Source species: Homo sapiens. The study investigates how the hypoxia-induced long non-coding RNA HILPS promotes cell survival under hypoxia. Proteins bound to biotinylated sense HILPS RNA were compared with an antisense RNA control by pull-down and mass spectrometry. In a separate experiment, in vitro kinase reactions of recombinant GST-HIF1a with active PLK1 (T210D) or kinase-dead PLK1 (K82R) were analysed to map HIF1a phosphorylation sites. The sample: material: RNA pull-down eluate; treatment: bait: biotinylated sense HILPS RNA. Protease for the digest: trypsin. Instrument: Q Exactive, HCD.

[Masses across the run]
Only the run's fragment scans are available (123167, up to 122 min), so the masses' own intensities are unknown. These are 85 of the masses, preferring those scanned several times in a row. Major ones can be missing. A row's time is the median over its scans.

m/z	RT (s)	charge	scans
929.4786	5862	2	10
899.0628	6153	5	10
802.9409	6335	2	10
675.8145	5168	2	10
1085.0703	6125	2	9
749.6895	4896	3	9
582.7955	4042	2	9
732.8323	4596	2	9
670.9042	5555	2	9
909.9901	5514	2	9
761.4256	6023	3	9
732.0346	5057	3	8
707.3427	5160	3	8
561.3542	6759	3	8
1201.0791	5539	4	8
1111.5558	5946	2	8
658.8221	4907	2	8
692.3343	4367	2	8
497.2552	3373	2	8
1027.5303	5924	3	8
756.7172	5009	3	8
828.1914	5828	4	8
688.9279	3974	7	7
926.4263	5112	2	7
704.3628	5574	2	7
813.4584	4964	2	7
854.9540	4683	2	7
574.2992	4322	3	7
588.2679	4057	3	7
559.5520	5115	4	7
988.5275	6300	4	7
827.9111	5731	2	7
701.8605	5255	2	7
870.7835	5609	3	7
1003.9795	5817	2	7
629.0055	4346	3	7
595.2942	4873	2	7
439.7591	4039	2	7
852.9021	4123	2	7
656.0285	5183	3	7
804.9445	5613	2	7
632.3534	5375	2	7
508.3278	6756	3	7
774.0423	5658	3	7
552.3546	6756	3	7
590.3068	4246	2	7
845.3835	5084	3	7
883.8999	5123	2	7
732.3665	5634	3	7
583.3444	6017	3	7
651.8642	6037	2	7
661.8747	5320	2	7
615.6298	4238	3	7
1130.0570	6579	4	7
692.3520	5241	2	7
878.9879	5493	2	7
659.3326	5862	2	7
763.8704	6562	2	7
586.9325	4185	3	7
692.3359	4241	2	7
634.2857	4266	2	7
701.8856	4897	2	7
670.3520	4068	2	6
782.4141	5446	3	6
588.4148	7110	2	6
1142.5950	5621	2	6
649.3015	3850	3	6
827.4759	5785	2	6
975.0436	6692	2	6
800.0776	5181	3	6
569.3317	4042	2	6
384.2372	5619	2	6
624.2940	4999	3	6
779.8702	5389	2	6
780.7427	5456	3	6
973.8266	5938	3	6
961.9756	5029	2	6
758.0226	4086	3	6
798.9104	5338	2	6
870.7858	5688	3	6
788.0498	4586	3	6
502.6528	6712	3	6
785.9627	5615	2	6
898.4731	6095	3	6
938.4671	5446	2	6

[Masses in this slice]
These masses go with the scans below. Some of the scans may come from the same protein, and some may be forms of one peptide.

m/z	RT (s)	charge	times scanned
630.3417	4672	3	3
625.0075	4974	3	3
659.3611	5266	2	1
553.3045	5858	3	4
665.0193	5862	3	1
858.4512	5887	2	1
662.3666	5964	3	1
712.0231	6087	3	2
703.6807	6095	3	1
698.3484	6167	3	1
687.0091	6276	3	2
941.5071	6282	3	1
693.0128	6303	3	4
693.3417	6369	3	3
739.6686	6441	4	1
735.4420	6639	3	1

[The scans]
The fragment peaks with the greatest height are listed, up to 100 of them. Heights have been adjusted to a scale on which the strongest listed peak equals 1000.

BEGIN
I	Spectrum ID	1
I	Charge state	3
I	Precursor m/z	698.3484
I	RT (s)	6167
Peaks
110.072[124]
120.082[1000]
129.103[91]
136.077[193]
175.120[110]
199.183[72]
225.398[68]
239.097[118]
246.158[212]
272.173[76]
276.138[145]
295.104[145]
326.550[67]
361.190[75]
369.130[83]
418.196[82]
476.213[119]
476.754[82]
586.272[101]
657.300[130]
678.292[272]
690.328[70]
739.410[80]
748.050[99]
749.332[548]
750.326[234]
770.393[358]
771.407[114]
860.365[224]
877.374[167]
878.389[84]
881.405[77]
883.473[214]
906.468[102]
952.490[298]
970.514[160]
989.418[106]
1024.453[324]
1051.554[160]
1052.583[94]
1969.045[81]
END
Matches:
* FSDHVALLSVFQAW[Oxidation]DDAR - 0.90
Assigned peaks: 175.120 [y1], 246.158 [y2], 361.190 [y3], 476.213 [y4], 678.292 [y5], 749.332 [y6], 877.374 [y7], 1024.453 [y8], 586.272 [b5], 657.300 [b6], 770.393 [b7], 883.473 [b8], 970.514 [b9], 860.365 [y7-NH3], 952.490 [b9-H2O], 476.754 [b9-H2O^2+], 1051.554 [b10-H2O], 276.138 [int. FQ], 110.072 [immonium H], 120.082 [immonium F]

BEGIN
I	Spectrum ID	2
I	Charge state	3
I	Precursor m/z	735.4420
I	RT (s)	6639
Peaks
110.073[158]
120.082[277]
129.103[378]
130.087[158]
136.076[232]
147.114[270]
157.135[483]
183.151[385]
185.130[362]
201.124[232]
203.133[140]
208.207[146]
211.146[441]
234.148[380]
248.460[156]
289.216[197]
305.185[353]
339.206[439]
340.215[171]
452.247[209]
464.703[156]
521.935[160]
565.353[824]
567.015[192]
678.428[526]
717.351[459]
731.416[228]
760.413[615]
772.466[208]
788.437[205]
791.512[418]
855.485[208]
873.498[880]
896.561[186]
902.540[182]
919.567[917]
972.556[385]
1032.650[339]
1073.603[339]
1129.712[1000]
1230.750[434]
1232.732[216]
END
Matches:
* AISAKGMTLVTPLQLLLFASK at M+2 - 0.99
Assigned peaks: 147.114 [y1], 234.148 [y2], 305.185 [y3], 452.247 [y4], 678.428 [y6], 791.512 [y7], 919.567 [y8], 1032.650 [y9], 1129.712 [y10], 565.353 [y10^2+], 1230.750 [y11], 772.466 [y14^2+], 185.130 [b2], 760.413 [b8], 873.498 [b9], 972.556 [b10], 1073.603 [b11], 129.103 [y1-H2O], 130.087 [y1-NH3], 902.540 [y8-NH3], 855.485 [b9-H2O], 157.135 [a2], 183.151 [int. PL-CO], 201.124 [int. IS], 211.146 [int. PL], 339.206 [int. PLQ], 120.082 [immonium F]

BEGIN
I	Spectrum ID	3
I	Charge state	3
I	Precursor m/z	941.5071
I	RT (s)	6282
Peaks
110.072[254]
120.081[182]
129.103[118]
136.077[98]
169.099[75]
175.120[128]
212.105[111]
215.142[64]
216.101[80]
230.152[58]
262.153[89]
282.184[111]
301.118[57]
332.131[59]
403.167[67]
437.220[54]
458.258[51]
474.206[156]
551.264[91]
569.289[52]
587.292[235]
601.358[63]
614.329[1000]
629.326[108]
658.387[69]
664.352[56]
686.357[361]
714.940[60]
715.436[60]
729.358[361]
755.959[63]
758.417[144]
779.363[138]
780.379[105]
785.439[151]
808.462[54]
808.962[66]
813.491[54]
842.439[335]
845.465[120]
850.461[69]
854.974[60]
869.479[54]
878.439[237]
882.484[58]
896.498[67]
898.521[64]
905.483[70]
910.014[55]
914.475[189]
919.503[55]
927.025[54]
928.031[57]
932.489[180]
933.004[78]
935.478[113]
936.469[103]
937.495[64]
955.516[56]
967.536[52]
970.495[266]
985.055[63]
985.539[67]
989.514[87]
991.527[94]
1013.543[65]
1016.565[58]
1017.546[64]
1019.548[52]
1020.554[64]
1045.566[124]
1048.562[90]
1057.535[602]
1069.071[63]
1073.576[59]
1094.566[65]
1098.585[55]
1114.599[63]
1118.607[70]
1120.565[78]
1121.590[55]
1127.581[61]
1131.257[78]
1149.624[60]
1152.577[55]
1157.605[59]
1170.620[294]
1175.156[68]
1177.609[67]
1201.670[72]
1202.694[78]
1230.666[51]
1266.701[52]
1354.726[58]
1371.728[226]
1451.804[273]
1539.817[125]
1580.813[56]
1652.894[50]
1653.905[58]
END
Matches:
* AAMEALVVEVTKQ[Deamidated]PAIISQLDPVNER - 0.99
Assigned peaks: 175.120 [y1], 614.329 [y5], 729.358 [y6], 842.439 [y7], 970.495 [y8], 1057.535 [y9], 1170.620 [y10], 1354.726 [y12], 1451.804 [y13], 1580.813 [y14], 854.974 [y15^2+], 905.483 [y16^2+], 1019.548 [y18^2+], 1069.071 [y19^2+], 1118.607 [y20^2+], 1175.156 [y21^2+], 403.167 [b4], 474.206 [b5], 587.292 [b6], 686.357 [b7], 785.439 [b8], 914.475 [b9], 1013.543 [b10], 1114.599 [b11], 1371.728 [b13], 1539.817 [b15], 1652.894 [b16], 927.025 [b18^2+], 896.498 [y16-H2O^2+], 1201.670 [y22-H2O^2+], 1266.701 [y23-NH3^2+], 569.289 [b6-H2O], 985.539 [a10], 169.099 [int. PA], 216.101 [int. SQ], 230.152 [int. TK], 282.184 [int. PAI], 332.131 [int. AME], 1653.905 [b16 isotope]

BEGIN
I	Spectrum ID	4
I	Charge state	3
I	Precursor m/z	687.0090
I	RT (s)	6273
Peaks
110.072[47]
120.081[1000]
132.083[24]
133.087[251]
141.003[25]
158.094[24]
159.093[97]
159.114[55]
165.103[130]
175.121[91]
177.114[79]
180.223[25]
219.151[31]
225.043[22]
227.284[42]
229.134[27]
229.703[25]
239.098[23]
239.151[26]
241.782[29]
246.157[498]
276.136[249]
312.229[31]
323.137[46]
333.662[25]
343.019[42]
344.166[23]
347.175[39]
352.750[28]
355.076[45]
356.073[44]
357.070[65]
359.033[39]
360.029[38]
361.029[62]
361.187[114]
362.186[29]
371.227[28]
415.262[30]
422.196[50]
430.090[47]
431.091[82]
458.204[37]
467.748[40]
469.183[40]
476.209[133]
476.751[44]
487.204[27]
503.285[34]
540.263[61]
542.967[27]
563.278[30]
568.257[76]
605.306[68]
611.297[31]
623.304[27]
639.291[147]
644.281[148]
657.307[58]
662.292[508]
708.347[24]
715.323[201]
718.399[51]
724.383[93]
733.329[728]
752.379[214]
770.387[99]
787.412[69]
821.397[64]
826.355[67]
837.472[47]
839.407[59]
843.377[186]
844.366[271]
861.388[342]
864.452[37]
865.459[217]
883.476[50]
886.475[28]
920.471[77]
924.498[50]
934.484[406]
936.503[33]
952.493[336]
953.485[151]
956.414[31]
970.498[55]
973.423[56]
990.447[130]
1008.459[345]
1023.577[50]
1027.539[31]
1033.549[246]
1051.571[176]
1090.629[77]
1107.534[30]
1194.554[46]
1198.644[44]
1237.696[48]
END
Relative to scan 1, this peptide measures about 34.02 Da lighter. The peaks in common include scan 1's y1, y2, y3 and y4.
Matches:
* FSD[Dehydrated]HVALLSVFQAWDDAR - 0.65
* FS[Dehydrated]DHVALLSVFQAWDDAR - 0.25
The peaks do not settle the modification site.
Assigned peaks for the leading candidate: 175.121 [y1], 246.157 [y2], 361.187 [y3], 476.209 [y4], 662.292 [y5], 733.329 [y6], 861.388 [y7], 1008.459 [y8], 1107.534 [y9], 1194.554 [y10], 864.452 [y15^2+], 469.183 [b4], 568.257 [b5], 639.291 [b6], 752.379 [b7], 865.459 [b8], 952.493 [b9], 476.751 [b9^2+], 1051.571 [b10], 1198.644 [b11], 158.094 [y1-NH3], 229.134 [y2-NH3], 458.204 [y4-H2O], 644.281 [y5-H2O], 323.137 [y5-NH3^2+], 715.323 [y6-H2O], 843.377 [y7-H2O], 844.366 [y7-NH3], 422.196 [y7-H2O^2+], 990.447 [y8-H2O], 787.412 [y14-NH3^2+], 934.484 [b9-H2O], 467.748 [b9-H2O^2+], 1033.549 [b10-H2O], 540.263 [a5], 611.297 [a6], 724.383 [a7], 837.472 [a8], 924.498 [a9], 276.136 [int. FQ], 347.175 [int. FQA], 110.072 [immonium H], 120.081 [immonium F], 159.093 [immonium W]

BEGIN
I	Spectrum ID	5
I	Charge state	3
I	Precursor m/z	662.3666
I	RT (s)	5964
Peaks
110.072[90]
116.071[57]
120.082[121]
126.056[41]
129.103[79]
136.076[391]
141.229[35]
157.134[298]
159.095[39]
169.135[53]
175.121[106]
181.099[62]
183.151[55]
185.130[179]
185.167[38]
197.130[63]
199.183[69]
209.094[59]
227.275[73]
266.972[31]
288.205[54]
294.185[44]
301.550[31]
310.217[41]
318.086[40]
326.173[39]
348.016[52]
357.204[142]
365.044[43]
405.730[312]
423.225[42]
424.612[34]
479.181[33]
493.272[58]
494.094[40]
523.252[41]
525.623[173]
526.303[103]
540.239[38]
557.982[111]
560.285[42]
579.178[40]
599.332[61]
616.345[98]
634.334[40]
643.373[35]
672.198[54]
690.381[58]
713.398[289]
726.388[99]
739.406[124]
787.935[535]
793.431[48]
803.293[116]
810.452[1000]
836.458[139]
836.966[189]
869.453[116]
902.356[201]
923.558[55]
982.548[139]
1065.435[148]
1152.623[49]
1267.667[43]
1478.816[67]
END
Matches:
* AIEPPPLDAVIE[Methyl]AEHTLR - 0.85
Assigned peaks: 175.121 [y1], 288.205 [y2], 526.303 [y4], 726.388 [y6], 869.453 [y7], 982.548 [y8], 1152.623 [y10], 1267.667 [y11], 634.334 [y11^2+], 739.406 [y13^2+], 787.935 [y14^2+], 836.458 [y15^2+], 185.130 [b2], 157.134 [a2], 326.173 [int. PLD], 423.225 [int. PPLD], 110.072 [immonium H], 836.966 [y15^2+ isotope]

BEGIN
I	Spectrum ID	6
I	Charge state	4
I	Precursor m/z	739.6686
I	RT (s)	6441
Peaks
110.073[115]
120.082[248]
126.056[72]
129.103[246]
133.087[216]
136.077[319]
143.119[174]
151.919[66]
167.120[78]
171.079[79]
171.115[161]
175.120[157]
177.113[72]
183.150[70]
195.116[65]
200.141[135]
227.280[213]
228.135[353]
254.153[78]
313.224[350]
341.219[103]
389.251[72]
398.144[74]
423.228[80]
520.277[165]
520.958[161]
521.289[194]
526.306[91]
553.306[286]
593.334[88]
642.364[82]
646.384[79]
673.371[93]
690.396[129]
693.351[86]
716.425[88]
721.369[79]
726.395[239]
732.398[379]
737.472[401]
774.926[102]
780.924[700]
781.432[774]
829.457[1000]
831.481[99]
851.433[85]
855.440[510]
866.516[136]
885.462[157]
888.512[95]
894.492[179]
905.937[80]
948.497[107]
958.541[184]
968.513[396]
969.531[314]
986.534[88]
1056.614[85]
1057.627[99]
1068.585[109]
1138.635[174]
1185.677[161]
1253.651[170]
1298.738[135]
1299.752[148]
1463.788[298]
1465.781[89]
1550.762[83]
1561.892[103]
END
Matches:
* LGGIGQFLAKAIEPPPLDAVIEAEHTLR - 0.98
Assigned peaks: 175.120 [y1], 389.251 [y3], 726.395 [y6], 855.440 [y7], 968.513 [y8], 1138.635 [y10], 1253.651 [y11], 1463.788 [y13], 732.398 [y13^2+], 780.924 [y14^2+], 520.958 [y14^3+], 829.457 [y15^2+], 553.306 [y15^3+], 171.115 [b2], 228.135 [b3], 341.219 [b4], 526.306 [b6], 673.371 [b7], 1056.614 [b11], 1298.738 [b13], 885.462 [y16-NH3^2+], 143.119 [a2], 200.141 [a3], 313.224 [a4], 167.120 [int. PP-CO], 195.116 [int. PP], 423.228 [int. PPLD], 520.277 [int. PPPLD], 593.334 [int. PPLDAV], 110.073 [immonium H], 120.082 [immonium F], 521.289 [y14^3+ isotope], 781.432 [y14^2+ isotope], 1299.752 [b13 isotope]

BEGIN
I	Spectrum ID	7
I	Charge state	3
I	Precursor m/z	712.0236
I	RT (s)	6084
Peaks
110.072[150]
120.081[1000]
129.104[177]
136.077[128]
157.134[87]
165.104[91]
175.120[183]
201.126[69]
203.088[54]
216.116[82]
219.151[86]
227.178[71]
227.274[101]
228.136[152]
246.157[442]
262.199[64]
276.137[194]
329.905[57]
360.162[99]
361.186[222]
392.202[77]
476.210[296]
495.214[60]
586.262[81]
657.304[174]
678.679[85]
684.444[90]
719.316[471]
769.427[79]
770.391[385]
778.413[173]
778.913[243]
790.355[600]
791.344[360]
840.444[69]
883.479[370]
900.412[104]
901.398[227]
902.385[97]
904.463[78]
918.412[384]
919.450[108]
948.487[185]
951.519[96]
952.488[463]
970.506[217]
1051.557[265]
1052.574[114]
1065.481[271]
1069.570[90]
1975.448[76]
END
Matches:
* FSDHVALLSVFQAWD[Carbamidomethyl]DAR - 0.45
Assigned peaks: 175.120 [y1], 246.157 [y2], 361.186 [y3], 719.316 [y5], 360.162 [y5^2+], 790.355 [y6], 918.412 [y7], 1065.481 [y8], 586.262 [b5], 657.304 [b6], 770.391 [b7], 883.479 [b8], 970.506 [b9], 1069.570 [b10], 952.488 [b9-H2O], 1051.557 [b10-H2O], 201.126 [int. LS], 227.178 [int. LL], 276.137 [int. FQ], 110.072 [immonium H], 120.081 [immonium F]

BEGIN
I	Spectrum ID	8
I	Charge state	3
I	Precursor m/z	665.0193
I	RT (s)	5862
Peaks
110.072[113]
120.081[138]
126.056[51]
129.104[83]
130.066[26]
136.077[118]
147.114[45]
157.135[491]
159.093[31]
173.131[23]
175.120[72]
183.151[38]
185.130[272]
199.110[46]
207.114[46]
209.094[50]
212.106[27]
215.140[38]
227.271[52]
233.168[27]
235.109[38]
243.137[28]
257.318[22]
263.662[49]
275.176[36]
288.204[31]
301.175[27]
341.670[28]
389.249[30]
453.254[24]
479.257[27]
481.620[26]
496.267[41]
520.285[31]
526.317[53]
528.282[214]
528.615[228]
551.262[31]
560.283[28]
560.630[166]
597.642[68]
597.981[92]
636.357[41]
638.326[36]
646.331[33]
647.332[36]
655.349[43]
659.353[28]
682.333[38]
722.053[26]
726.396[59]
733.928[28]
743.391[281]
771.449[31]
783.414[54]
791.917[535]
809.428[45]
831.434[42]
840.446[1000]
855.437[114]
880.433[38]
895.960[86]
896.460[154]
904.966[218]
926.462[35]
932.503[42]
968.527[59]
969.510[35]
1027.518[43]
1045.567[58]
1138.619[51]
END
Relative to scan 5, the neutral mass is about 7.96 Da heavier. The peaks in common include scan 5's b2, y1, y2 and y6. Shifted by that mass, divided by the ion's charge: that scan's y11^2+ to 638.326, y13^2+ to 743.391, y14^2+ to 791.917, y15^2+ to 840.446.
Matches:
* AIEPPPLDAVIEAEHTLR and a sodium ion in place of a proton (+21.982 Da), position not fixed by the fragments - 0.90
Assigned peaks: 175.120 [y1], 288.204 [y2], 389.249 [y3], 526.317 [y4], 263.662 [y4^2+], 655.349 [y5], 726.396 [y6], 968.527 [y8], 638.326 [y11^2+], 743.391 [y13^2+], 791.917 [y14^2+], 840.446 [y15^2+], 560.630 [y15^3+], 904.966 [y16^2+], 185.130 [b2], 855.437 [b8], 926.462 [b9], 1138.619 [b11], 783.414 [y14-NH3^2+], 831.434 [y15-H2O^2+], 895.960 [y16-H2O^2+], 896.460 [y16-NH3^2+], 157.135 [a2], 659.353 [prec-NH3^3+], 215.140 [int. TL], 243.137 [int. IE], 110.072 [immonium H]

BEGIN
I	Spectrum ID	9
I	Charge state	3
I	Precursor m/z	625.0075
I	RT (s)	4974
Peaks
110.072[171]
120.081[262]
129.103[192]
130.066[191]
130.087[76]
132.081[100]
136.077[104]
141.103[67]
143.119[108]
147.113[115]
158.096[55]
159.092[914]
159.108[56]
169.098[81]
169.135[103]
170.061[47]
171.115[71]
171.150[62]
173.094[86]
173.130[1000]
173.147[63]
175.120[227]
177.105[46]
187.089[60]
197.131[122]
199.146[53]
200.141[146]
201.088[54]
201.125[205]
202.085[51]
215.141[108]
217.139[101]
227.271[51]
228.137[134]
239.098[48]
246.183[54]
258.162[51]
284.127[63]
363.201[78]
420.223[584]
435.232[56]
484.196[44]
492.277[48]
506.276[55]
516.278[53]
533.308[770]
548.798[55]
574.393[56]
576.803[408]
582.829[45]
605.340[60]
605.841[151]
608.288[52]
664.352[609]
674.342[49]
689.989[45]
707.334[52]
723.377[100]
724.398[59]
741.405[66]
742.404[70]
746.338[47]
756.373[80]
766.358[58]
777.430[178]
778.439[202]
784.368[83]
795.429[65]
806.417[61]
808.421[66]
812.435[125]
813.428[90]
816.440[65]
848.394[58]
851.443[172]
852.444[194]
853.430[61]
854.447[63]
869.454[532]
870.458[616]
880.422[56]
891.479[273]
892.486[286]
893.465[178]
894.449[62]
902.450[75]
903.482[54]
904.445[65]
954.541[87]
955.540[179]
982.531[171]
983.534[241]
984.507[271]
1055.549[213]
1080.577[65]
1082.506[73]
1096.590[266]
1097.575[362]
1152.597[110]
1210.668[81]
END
Matches:
* Q[Deamidated]ISRPSAAGINLMIGSTR - 0.90
Assigned peaks: 175.120 [y1], 363.201 [y3], 420.223 [y4], 533.308 [y5], 664.352 [y6], 777.430 [y7], 891.479 [y8], 741.405 [b7], 812.435 [b8], 869.454 [b9], 435.232 [b9^2+], 982.531 [b10], 1096.590 [b11], 548.798 [b11^2+], 605.340 [b12^2+], 158.096 [y1-NH3], 258.162 [y2-H2O], 516.278 [y5-NH3], 723.377 [b7-H2O], 851.443 [b9-H2O], 852.444 [b9-NH3], 215.141 [a2], 954.541 [a10], 892.486 [y8 isotope]

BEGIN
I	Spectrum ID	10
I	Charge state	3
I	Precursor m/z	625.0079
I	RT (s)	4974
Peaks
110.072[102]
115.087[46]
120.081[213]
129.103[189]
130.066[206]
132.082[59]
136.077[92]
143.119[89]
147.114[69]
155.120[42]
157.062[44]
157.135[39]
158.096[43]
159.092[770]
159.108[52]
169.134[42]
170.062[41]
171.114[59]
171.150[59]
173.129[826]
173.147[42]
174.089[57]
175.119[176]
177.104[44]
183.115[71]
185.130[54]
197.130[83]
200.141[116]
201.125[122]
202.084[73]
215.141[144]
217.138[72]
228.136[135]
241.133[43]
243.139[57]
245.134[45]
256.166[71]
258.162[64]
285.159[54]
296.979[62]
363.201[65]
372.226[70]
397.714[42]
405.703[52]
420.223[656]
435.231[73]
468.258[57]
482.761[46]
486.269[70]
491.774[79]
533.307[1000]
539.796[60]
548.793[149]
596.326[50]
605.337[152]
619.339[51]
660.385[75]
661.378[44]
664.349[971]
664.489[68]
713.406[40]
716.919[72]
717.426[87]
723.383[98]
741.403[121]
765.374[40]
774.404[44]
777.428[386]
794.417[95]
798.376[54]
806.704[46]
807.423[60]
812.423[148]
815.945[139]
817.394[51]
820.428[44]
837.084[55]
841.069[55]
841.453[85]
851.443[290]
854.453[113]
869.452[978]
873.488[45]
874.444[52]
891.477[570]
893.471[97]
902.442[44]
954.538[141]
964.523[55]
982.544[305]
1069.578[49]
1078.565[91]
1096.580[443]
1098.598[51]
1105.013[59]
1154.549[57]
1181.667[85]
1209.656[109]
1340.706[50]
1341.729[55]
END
The same precursor as scan 9 and at about the same time. Shared peaks include scan 9's b12^2+, y1, y3, y4, y5, y6, y7 and y8.
Matches:
* Q[Deamidated]ISRPSAAGINLMIGSTR - 0.99
Assigned peaks: 175.119 [y1], 363.201 [y3], 420.223 [y4], 533.307 [y5], 664.349 [y6], 777.428 [y7], 891.477 [y8], 815.945 [y16^2+], 243.139 [b2], 486.269 [b4], 812.423 [b8], 869.452 [b9], 435.231 [b9^2+], 982.544 [b10], 491.774 [b10^2+], 1096.580 [b11], 548.793 [b11^2+], 1209.656 [b12], 605.337 [b12^2+], 1340.706 [b13], 158.096 [y1-NH3], 874.444 [y8-NH3], 807.423 [y16-NH3^2+], 468.258 [b4-H2O], 723.383 [b7-H2O], 794.417 [b8-H2O], 397.714 [b8-H2O^2+], 851.443 [b9-H2O], 964.523 [b10-H2O], 482.761 [b10-H2O^2+], 1078.565 [b11-H2O], 539.796 [b11-H2O^2+], 596.326 [b12-H2O^2+], 215.141 [a2], 841.453 [a9], 954.538 [a10], 1181.667 [a12], 619.339 [prec-NH3^3+], 143.119 [int. GI-CO], 171.114 [int. GI], 173.129 [int. IS-CO], 183.115 [int. IS-H2O], 200.141 [int. IN-CO], 201.125 [int. IS], 217.138 [int. LM-CO], 228.136 [int. IN], 245.134 [int. LM], 285.159 [int. GIN]

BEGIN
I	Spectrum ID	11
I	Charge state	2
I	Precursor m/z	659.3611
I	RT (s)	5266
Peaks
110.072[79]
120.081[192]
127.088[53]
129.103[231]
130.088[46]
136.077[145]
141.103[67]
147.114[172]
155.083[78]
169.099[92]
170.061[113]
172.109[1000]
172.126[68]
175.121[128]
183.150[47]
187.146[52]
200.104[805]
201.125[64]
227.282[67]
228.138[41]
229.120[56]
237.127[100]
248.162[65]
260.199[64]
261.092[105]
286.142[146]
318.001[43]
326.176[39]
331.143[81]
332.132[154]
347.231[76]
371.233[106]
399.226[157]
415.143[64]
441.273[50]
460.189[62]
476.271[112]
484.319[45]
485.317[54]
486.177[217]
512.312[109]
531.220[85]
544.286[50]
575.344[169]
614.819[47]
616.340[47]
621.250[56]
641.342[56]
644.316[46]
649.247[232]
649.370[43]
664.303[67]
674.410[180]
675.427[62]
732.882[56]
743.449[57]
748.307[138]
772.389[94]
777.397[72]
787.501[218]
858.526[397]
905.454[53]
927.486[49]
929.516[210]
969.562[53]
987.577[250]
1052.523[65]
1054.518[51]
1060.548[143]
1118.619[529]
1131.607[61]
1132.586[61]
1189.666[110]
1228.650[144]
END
Matches:
* [Carbamidomethyl]-AAMEALVVEVTK - 0.80
Assigned peaks: 147.114 [y1], 248.162 [y2], 347.231 [y3], 476.271 [y4], 575.344 [y5], 674.410 [y6], 787.501 [y7], 858.526 [y8], 987.577 [y9], 1118.619 [y10], 1189.666 [y11], 200.104 [b2], 331.143 [b3], 460.189 [b4], 531.220 [b5], 644.316 [b6], 129.103 [y1-H2O], 130.088 [y1-NH3], 969.562 [y9-H2O], 172.109 [a2], 201.125 [int. VT], 229.120 [int. VE], 261.092 [int. ME], 332.132 [int. AME], 441.273 [int. LVVE]

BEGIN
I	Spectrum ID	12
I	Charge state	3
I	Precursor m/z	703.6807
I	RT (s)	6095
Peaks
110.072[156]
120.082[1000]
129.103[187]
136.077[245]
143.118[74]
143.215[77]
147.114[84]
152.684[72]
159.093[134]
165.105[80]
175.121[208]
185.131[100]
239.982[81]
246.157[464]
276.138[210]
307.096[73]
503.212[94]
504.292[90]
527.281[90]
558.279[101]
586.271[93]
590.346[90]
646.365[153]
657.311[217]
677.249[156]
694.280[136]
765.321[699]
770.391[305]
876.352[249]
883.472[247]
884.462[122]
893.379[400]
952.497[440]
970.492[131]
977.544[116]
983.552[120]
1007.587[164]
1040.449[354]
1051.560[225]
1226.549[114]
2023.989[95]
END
Against scan 1, this peptide measures about 16.00 Da heavier. Shared peaks include scan 1's b5, b6, b7, b8, b9, y1 and y2. Shifted by that mass: scan 1's y5 to 694.280, y6 to 765.321, y7 to 893.379, y8 to 1040.449.
Matches:
* FSDHVALLSVFQAW[Dioxidation]DDAR - 0.85
Assigned peaks: 175.121 [y1], 246.157 [y2], 694.280 [y5], 765.321 [y6], 893.379 [y7], 1040.449 [y8], 1226.549 [y10], 586.271 [b5], 657.311 [b6], 770.391 [b7], 883.472 [b8], 970.492 [b9], 677.249 [y5-NH3], 876.352 [y7-NH3], 952.497 [b9-H2O], 1051.560 [b10-H2O], 185.131 [int. AL], 276.138 [int. FQ], 110.072 [immonium H], 120.082 [immonium F], 159.093 [immonium W]

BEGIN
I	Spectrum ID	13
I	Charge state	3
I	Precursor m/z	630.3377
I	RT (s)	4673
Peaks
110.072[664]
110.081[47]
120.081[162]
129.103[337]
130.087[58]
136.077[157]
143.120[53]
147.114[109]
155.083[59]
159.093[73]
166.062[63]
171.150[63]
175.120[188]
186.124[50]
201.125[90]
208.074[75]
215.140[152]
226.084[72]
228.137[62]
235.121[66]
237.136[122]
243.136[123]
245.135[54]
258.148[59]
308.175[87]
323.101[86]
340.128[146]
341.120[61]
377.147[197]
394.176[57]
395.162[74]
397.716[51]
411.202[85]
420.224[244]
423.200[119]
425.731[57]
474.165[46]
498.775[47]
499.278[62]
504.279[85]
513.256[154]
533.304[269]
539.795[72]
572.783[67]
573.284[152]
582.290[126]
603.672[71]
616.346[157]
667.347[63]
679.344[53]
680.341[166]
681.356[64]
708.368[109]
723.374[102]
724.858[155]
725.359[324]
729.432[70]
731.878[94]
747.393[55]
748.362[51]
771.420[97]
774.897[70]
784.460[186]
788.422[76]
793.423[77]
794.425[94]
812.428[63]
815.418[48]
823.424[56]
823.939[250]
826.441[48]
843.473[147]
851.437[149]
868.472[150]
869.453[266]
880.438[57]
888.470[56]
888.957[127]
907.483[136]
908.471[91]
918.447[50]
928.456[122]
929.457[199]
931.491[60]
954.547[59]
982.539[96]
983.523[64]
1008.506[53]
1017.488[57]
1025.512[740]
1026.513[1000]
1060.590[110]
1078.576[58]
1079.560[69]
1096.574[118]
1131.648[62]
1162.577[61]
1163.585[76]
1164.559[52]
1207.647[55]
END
Relative to scan 10, the neutral mass is about 15.99 Da heavier. Shared peaks include scan 10's b2, b8, b9, b10, b11, y1, y4 and y5. Shifted by that mass, divided by the ion's charge: that scan's y6 to 680.341, y7 to 793.423, y8 to 907.483, y16^2+ to 823.939.
Matches:
* Q[Deamidated]ISRPSAAGINLM[Oxidation]IGSTR - 0.99
Assigned peaks: 175.120 [y1], 420.224 [y4], 533.304 [y5], 680.341 [y6], 793.423 [y7], 907.483 [y8], 823.939 [y16^2+], 243.136 [b2], 812.428 [b8], 869.453 [b9], 982.539 [b10], 1096.574 [b11], 258.148 [y5-H2O^2+], 616.346 [y6-CH4SO], 729.432 [y7-CH4SO], 843.473 [y8-CH4SO], 771.420 [y15-H2O^2+], 815.418 [y16-NH3^2+], 235.121 [b4-NH3^2+], 723.374 [b7-H2O], 794.425 [b8-H2O], 397.716 [b8-H2O^2+], 851.437 [b9-H2O], 1078.576 [b11-H2O], 1079.560 [b11-NH3], 539.795 [b11-H2O^2+], 215.140 [a2], 954.547 [a10]

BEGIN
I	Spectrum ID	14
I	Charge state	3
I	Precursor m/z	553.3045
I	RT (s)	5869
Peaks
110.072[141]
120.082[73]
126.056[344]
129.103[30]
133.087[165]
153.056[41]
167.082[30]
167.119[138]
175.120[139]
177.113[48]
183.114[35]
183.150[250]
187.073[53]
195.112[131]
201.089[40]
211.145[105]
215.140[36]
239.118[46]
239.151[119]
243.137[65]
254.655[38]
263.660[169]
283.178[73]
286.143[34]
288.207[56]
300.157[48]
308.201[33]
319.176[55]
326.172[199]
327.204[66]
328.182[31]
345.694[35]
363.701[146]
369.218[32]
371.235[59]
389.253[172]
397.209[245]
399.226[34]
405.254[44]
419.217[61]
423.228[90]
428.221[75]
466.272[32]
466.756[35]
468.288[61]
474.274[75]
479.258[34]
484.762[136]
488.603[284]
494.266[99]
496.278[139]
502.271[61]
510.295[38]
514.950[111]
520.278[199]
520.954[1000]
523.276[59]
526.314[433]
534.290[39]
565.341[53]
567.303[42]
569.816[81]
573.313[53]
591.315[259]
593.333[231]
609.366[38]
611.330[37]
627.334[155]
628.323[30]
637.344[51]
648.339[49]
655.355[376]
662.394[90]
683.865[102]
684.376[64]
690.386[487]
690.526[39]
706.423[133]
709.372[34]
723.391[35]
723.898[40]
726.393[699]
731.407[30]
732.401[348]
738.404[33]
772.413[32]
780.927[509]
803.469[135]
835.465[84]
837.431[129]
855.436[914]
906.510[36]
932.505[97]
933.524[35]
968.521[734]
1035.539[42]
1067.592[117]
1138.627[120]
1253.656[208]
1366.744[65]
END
Relative to scan 6, this peptide measures about 1297.75 Da lighter. Recurring here: scan 6's y6, y7, y8, y10, y11, y13^2+, y14^2+ and y14^3+.
Matches:
* PPPLDAVIEAEHTLR - 0.99
Assigned peaks: 175.120 [y1], 288.207 [y2], 389.253 [y3], 526.314 [y4], 263.660 [y4^2+], 655.355 [y5], 328.182 [y5^2+], 726.393 [y6], 363.701 [y6^2+], 855.436 [y7], 428.221 [y7^2+], 968.521 [y8], 484.762 [y8^2+], 1067.592 [y9], 1138.627 [y10], 569.816 [y10^2+], 1253.656 [y11], 627.334 [y11^2+], 1366.744 [y12], 732.401 [y13^2+], 488.603 [y13^3+], 780.927 [y14^2+], 520.954 [y14^3+], 195.112 [b2], 405.254 [b4], 520.278 [b5], 591.315 [b6], 690.386 [b7], 803.469 [b8], 932.505 [b9], 254.655 [y4-H2O^2+], 637.344 [y5-H2O], 319.176 [y5-H2O^2+], 709.372 [y6-NH3], 837.431 [y7-H2O], 419.217 [y7-H2O^2+], 723.391 [y13-H2O^2+], 772.413 [y14-NH3^2+], 502.271 [b5-H2O], 573.313 [b6-H2O], 167.119 [a2], 662.394 [a7], 183.150 [int. PL-CO], 187.073 [int. DA], 201.089 [int. EA], 211.145 [int. PL], 215.140 [int. TL], 243.137 [int. IE], 286.143 [int. DAV], 300.157 [int. LDA], 308.201 [int. PPL], 326.172 [int. PLD], 397.209 [int. PLDA], 399.226 [int. LDAV], 423.228 [int. PPLD], 494.266 [int. PPLDA], 496.278 [int. PLDAV], 593.333 [int. PPLDAV], 609.366 [int. PLDAVI], 110.072 [immonium H], 723.898 [y13-H2O^2+ isotope]

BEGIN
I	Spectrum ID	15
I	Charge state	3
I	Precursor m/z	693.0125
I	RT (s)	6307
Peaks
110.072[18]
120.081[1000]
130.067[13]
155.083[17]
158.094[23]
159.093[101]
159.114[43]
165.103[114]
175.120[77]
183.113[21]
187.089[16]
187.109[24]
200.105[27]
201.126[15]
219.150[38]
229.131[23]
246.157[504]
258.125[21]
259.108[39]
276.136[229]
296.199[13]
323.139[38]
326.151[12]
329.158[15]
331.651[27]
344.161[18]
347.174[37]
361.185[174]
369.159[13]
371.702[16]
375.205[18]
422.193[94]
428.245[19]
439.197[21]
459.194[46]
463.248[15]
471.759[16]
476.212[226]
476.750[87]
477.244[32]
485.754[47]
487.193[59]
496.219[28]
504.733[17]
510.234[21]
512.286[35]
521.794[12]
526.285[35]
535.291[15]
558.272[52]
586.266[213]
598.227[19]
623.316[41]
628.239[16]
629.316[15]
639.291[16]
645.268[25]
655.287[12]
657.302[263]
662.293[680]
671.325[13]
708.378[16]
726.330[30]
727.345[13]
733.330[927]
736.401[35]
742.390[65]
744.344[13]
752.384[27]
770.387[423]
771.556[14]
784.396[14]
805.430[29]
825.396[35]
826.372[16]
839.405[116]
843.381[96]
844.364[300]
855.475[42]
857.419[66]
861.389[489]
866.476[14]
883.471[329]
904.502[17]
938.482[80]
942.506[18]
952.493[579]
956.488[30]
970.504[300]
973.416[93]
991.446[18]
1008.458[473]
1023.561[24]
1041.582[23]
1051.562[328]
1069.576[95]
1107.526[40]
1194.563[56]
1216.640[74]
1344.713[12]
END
Against scan 1, this peptide measures about 16.01 Da lighter. Shared peaks include that scan's b6, b7, b8, b9, y1, y2, y3 and y4. Moved by the same mass: that scan's y5 to 662.293, y6 to 733.330, y8 to 1008.458.
Matches:
* FSDHVALLSVFQAWDDAR - 0.99
Assigned peaks: 175.120 [y1], 246.157 [y2], 361.185 [y3], 476.212 [y4], 662.293 [y5], 331.651 [y5^2+], 733.330 [y6], 861.389 [y7], 1008.458 [y8], 504.733 [y8^2+], 1107.526 [y9], 1194.563 [y10], 487.193 [b4], 586.266 [b5], 657.302 [b6], 329.158 [b6^2+], 770.387 [b7], 883.471 [b8], 970.504 [b9], 485.754 [b9^2+], 1069.576 [b10], 535.291 [b10^2+], 1216.640 [b11], 708.378 [b13^2+], 158.094 [y1-NH3], 229.131 [y2-NH3], 344.161 [y3-NH3], 645.268 [y5-NH3], 323.139 [y5-NH3^2+], 843.381 [y7-H2O], 844.364 [y7-NH3], 422.193 [y7-H2O^2+], 496.219 [y8-NH3^2+], 639.291 [b6-H2O], 952.493 [b9-H2O], 476.750 [b9-H2O^2+], 1051.562 [b10-H2O], 526.285 [b10-H2O^2+], 558.272 [a5], 742.390 [a7], 855.475 [a8], 942.506 [a9], 1041.582 [a10], 159.114 [int. SV-CO], 183.113 [int. LS-H2O], 187.109 [int. SV], 200.105 [int. QA], 201.126 [int. LS], 258.125 [int. AW], 276.136 [int. FQ], 347.174 [int. FQA], 375.205 [int. VFQ], 439.197 [int. SDHV], 110.072 [immonium H], 120.081 [immonium F], 159.093 [immonium W]

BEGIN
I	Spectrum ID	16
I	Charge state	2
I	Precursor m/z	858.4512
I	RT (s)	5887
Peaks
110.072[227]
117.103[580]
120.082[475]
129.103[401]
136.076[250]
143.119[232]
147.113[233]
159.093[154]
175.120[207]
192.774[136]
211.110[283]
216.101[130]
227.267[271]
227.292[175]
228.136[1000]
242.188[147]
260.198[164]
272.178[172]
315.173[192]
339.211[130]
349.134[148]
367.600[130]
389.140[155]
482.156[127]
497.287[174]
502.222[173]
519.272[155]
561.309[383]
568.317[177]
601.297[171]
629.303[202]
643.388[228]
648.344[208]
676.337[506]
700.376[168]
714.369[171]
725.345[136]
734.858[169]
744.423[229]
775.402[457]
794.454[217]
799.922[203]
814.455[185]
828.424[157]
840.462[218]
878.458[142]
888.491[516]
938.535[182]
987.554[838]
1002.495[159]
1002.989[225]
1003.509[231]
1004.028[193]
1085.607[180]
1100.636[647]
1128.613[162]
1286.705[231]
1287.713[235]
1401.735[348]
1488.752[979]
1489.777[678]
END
Matches:
* VQSDGQ[Deamidated]IVLVDDWIK - 0.95
Assigned peaks: 147.113 [y1], 260.198 [y2], 561.309 [y4], 676.337 [y5], 775.402 [y6], 888.491 [y7], 987.554 [y8], 1100.636 [y9], 1286.705 [y11], 1401.735 [y12], 1488.752 [y13], 228.136 [b2], 129.103 [y1-H2O], 242.188 [y2-H2O], 211.110 [b2-NH3], 216.101 [int. QS], 159.093 [immonium W], 1287.713 [y11 isotope]

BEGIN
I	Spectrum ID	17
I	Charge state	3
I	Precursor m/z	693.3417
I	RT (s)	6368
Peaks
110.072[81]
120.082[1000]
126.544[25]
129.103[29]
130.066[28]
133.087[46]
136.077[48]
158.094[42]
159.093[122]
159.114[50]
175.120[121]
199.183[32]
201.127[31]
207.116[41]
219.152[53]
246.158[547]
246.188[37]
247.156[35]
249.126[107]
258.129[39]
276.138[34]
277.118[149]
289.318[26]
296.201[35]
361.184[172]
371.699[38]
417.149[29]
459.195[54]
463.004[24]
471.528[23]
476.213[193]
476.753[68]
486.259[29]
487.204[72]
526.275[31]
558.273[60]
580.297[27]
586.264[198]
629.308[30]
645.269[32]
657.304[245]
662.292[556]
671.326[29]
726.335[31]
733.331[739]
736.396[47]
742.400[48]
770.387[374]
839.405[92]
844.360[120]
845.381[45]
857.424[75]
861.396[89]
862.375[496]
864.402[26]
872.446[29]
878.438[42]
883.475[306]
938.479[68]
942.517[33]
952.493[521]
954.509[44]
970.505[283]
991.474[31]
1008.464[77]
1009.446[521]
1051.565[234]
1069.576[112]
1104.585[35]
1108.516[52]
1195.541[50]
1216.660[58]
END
Compared with scan 15, this peptide measures about 0.99 Da heavier. Recurring here: that scan's b10, b11, y1, y2, y3, y4, y5 and y6. Moved by the same mass: that scan's y7 to 862.375, y8 to 1009.446, y9 to 1108.516, y10 to 1195.541.
Matches:
* FSDHVALLSVFQ[Deamidated]AWDDAR - 0.99
Assigned peaks: 175.120 [y1], 246.158 [y2], 361.184 [y3], 476.213 [y4], 662.292 [y5], 733.331 [y6], 862.375 [y7], 1009.446 [y8], 1108.516 [y9], 1195.541 [y10], 586.264 [b5], 657.304 [b6], 770.387 [b7], 883.475 [b8], 970.505 [b9], 1069.576 [b10], 1216.660 [b11], 158.094 [y1-NH3], 645.269 [y5-NH3], 844.360 [y7-H2O], 952.493 [b9-H2O], 476.753 [b9-H2O^2+], 1051.565 [b10-H2O], 207.116 [a2], 558.273 [a5], 629.308 [a6], 942.517 [a9], 201.127 [int. LS], 249.126 [int. FQ[Deamidated]-CO], 277.118 [int. FQ[Deamidated]], 110.072 [immonium H], 120.082 [immonium F], 159.093 [immonium W]

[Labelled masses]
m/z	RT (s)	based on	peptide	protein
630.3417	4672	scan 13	Q[Deamidated]ISRPSAAGINLM[Oxidation]IGSTR	DHX9
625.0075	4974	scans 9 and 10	Q[Deamidated]ISRPSAAGINLMIGSTR	DHX9
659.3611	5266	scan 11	[Carbamidomethyl]-AAMEALVVEVTK (uncertain)	DHX9, if the peptide is right
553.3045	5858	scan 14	PPPLDAVIEAEHTLR	DHX9
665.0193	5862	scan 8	AIEPPPLDAVIEAEHTLR and a sodium ion in place of a proton (+21.982 Da), position not fixed by the fragments	DHX9
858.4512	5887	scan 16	VQSDGQ[Deamidated]IVLVDDWIK	DHX9
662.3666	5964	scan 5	AIEPPPLDAVIE[Methyl]AEHTLR	DHX9
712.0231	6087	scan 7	FSDHVALLSVFQAWD[Carbamidomethyl]DAR (only a guess)	DHX9, if the peptide is right
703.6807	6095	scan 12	FSDHVALLSVFQAW[Dioxidation]DDAR	DHX9
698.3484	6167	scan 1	FSDHVALLSVFQAW[Oxidation]DDAR	DHX9
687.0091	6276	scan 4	FSD[Dehydrated]HVALLSVFQAWDDAR (site uncertain)	DHX9
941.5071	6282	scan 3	AAMEALVVEVTKQ[Deamidated]PAIISQLDPVNER	DHX9
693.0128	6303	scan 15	FSDHVALLSVFQAWDDAR	DHX9
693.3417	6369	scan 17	FSDHVALLSVFQ[Deamidated]AWDDAR	DHX9
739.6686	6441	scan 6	LGGIGQFLAKAIEPPPLDAVIEAEHTLR	DHX9
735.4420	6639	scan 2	AISAKGMTLVTPLQLLLFASK at M+2	DHX9

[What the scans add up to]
- Scans 1, 2, 3, 4, 5, 6, 8, 9, 10, 12, 13, 14, 15, 16 and 17: 8 peptides of ATP-dependent RNA helicase A (DHX9, Q08211). These scans cover residues 810-837, 912-929, 1053-1073, 1075-1089, 1105-1130 and 1137-1154 of its 1270 residues. Scans 7 and 11 may belong here too.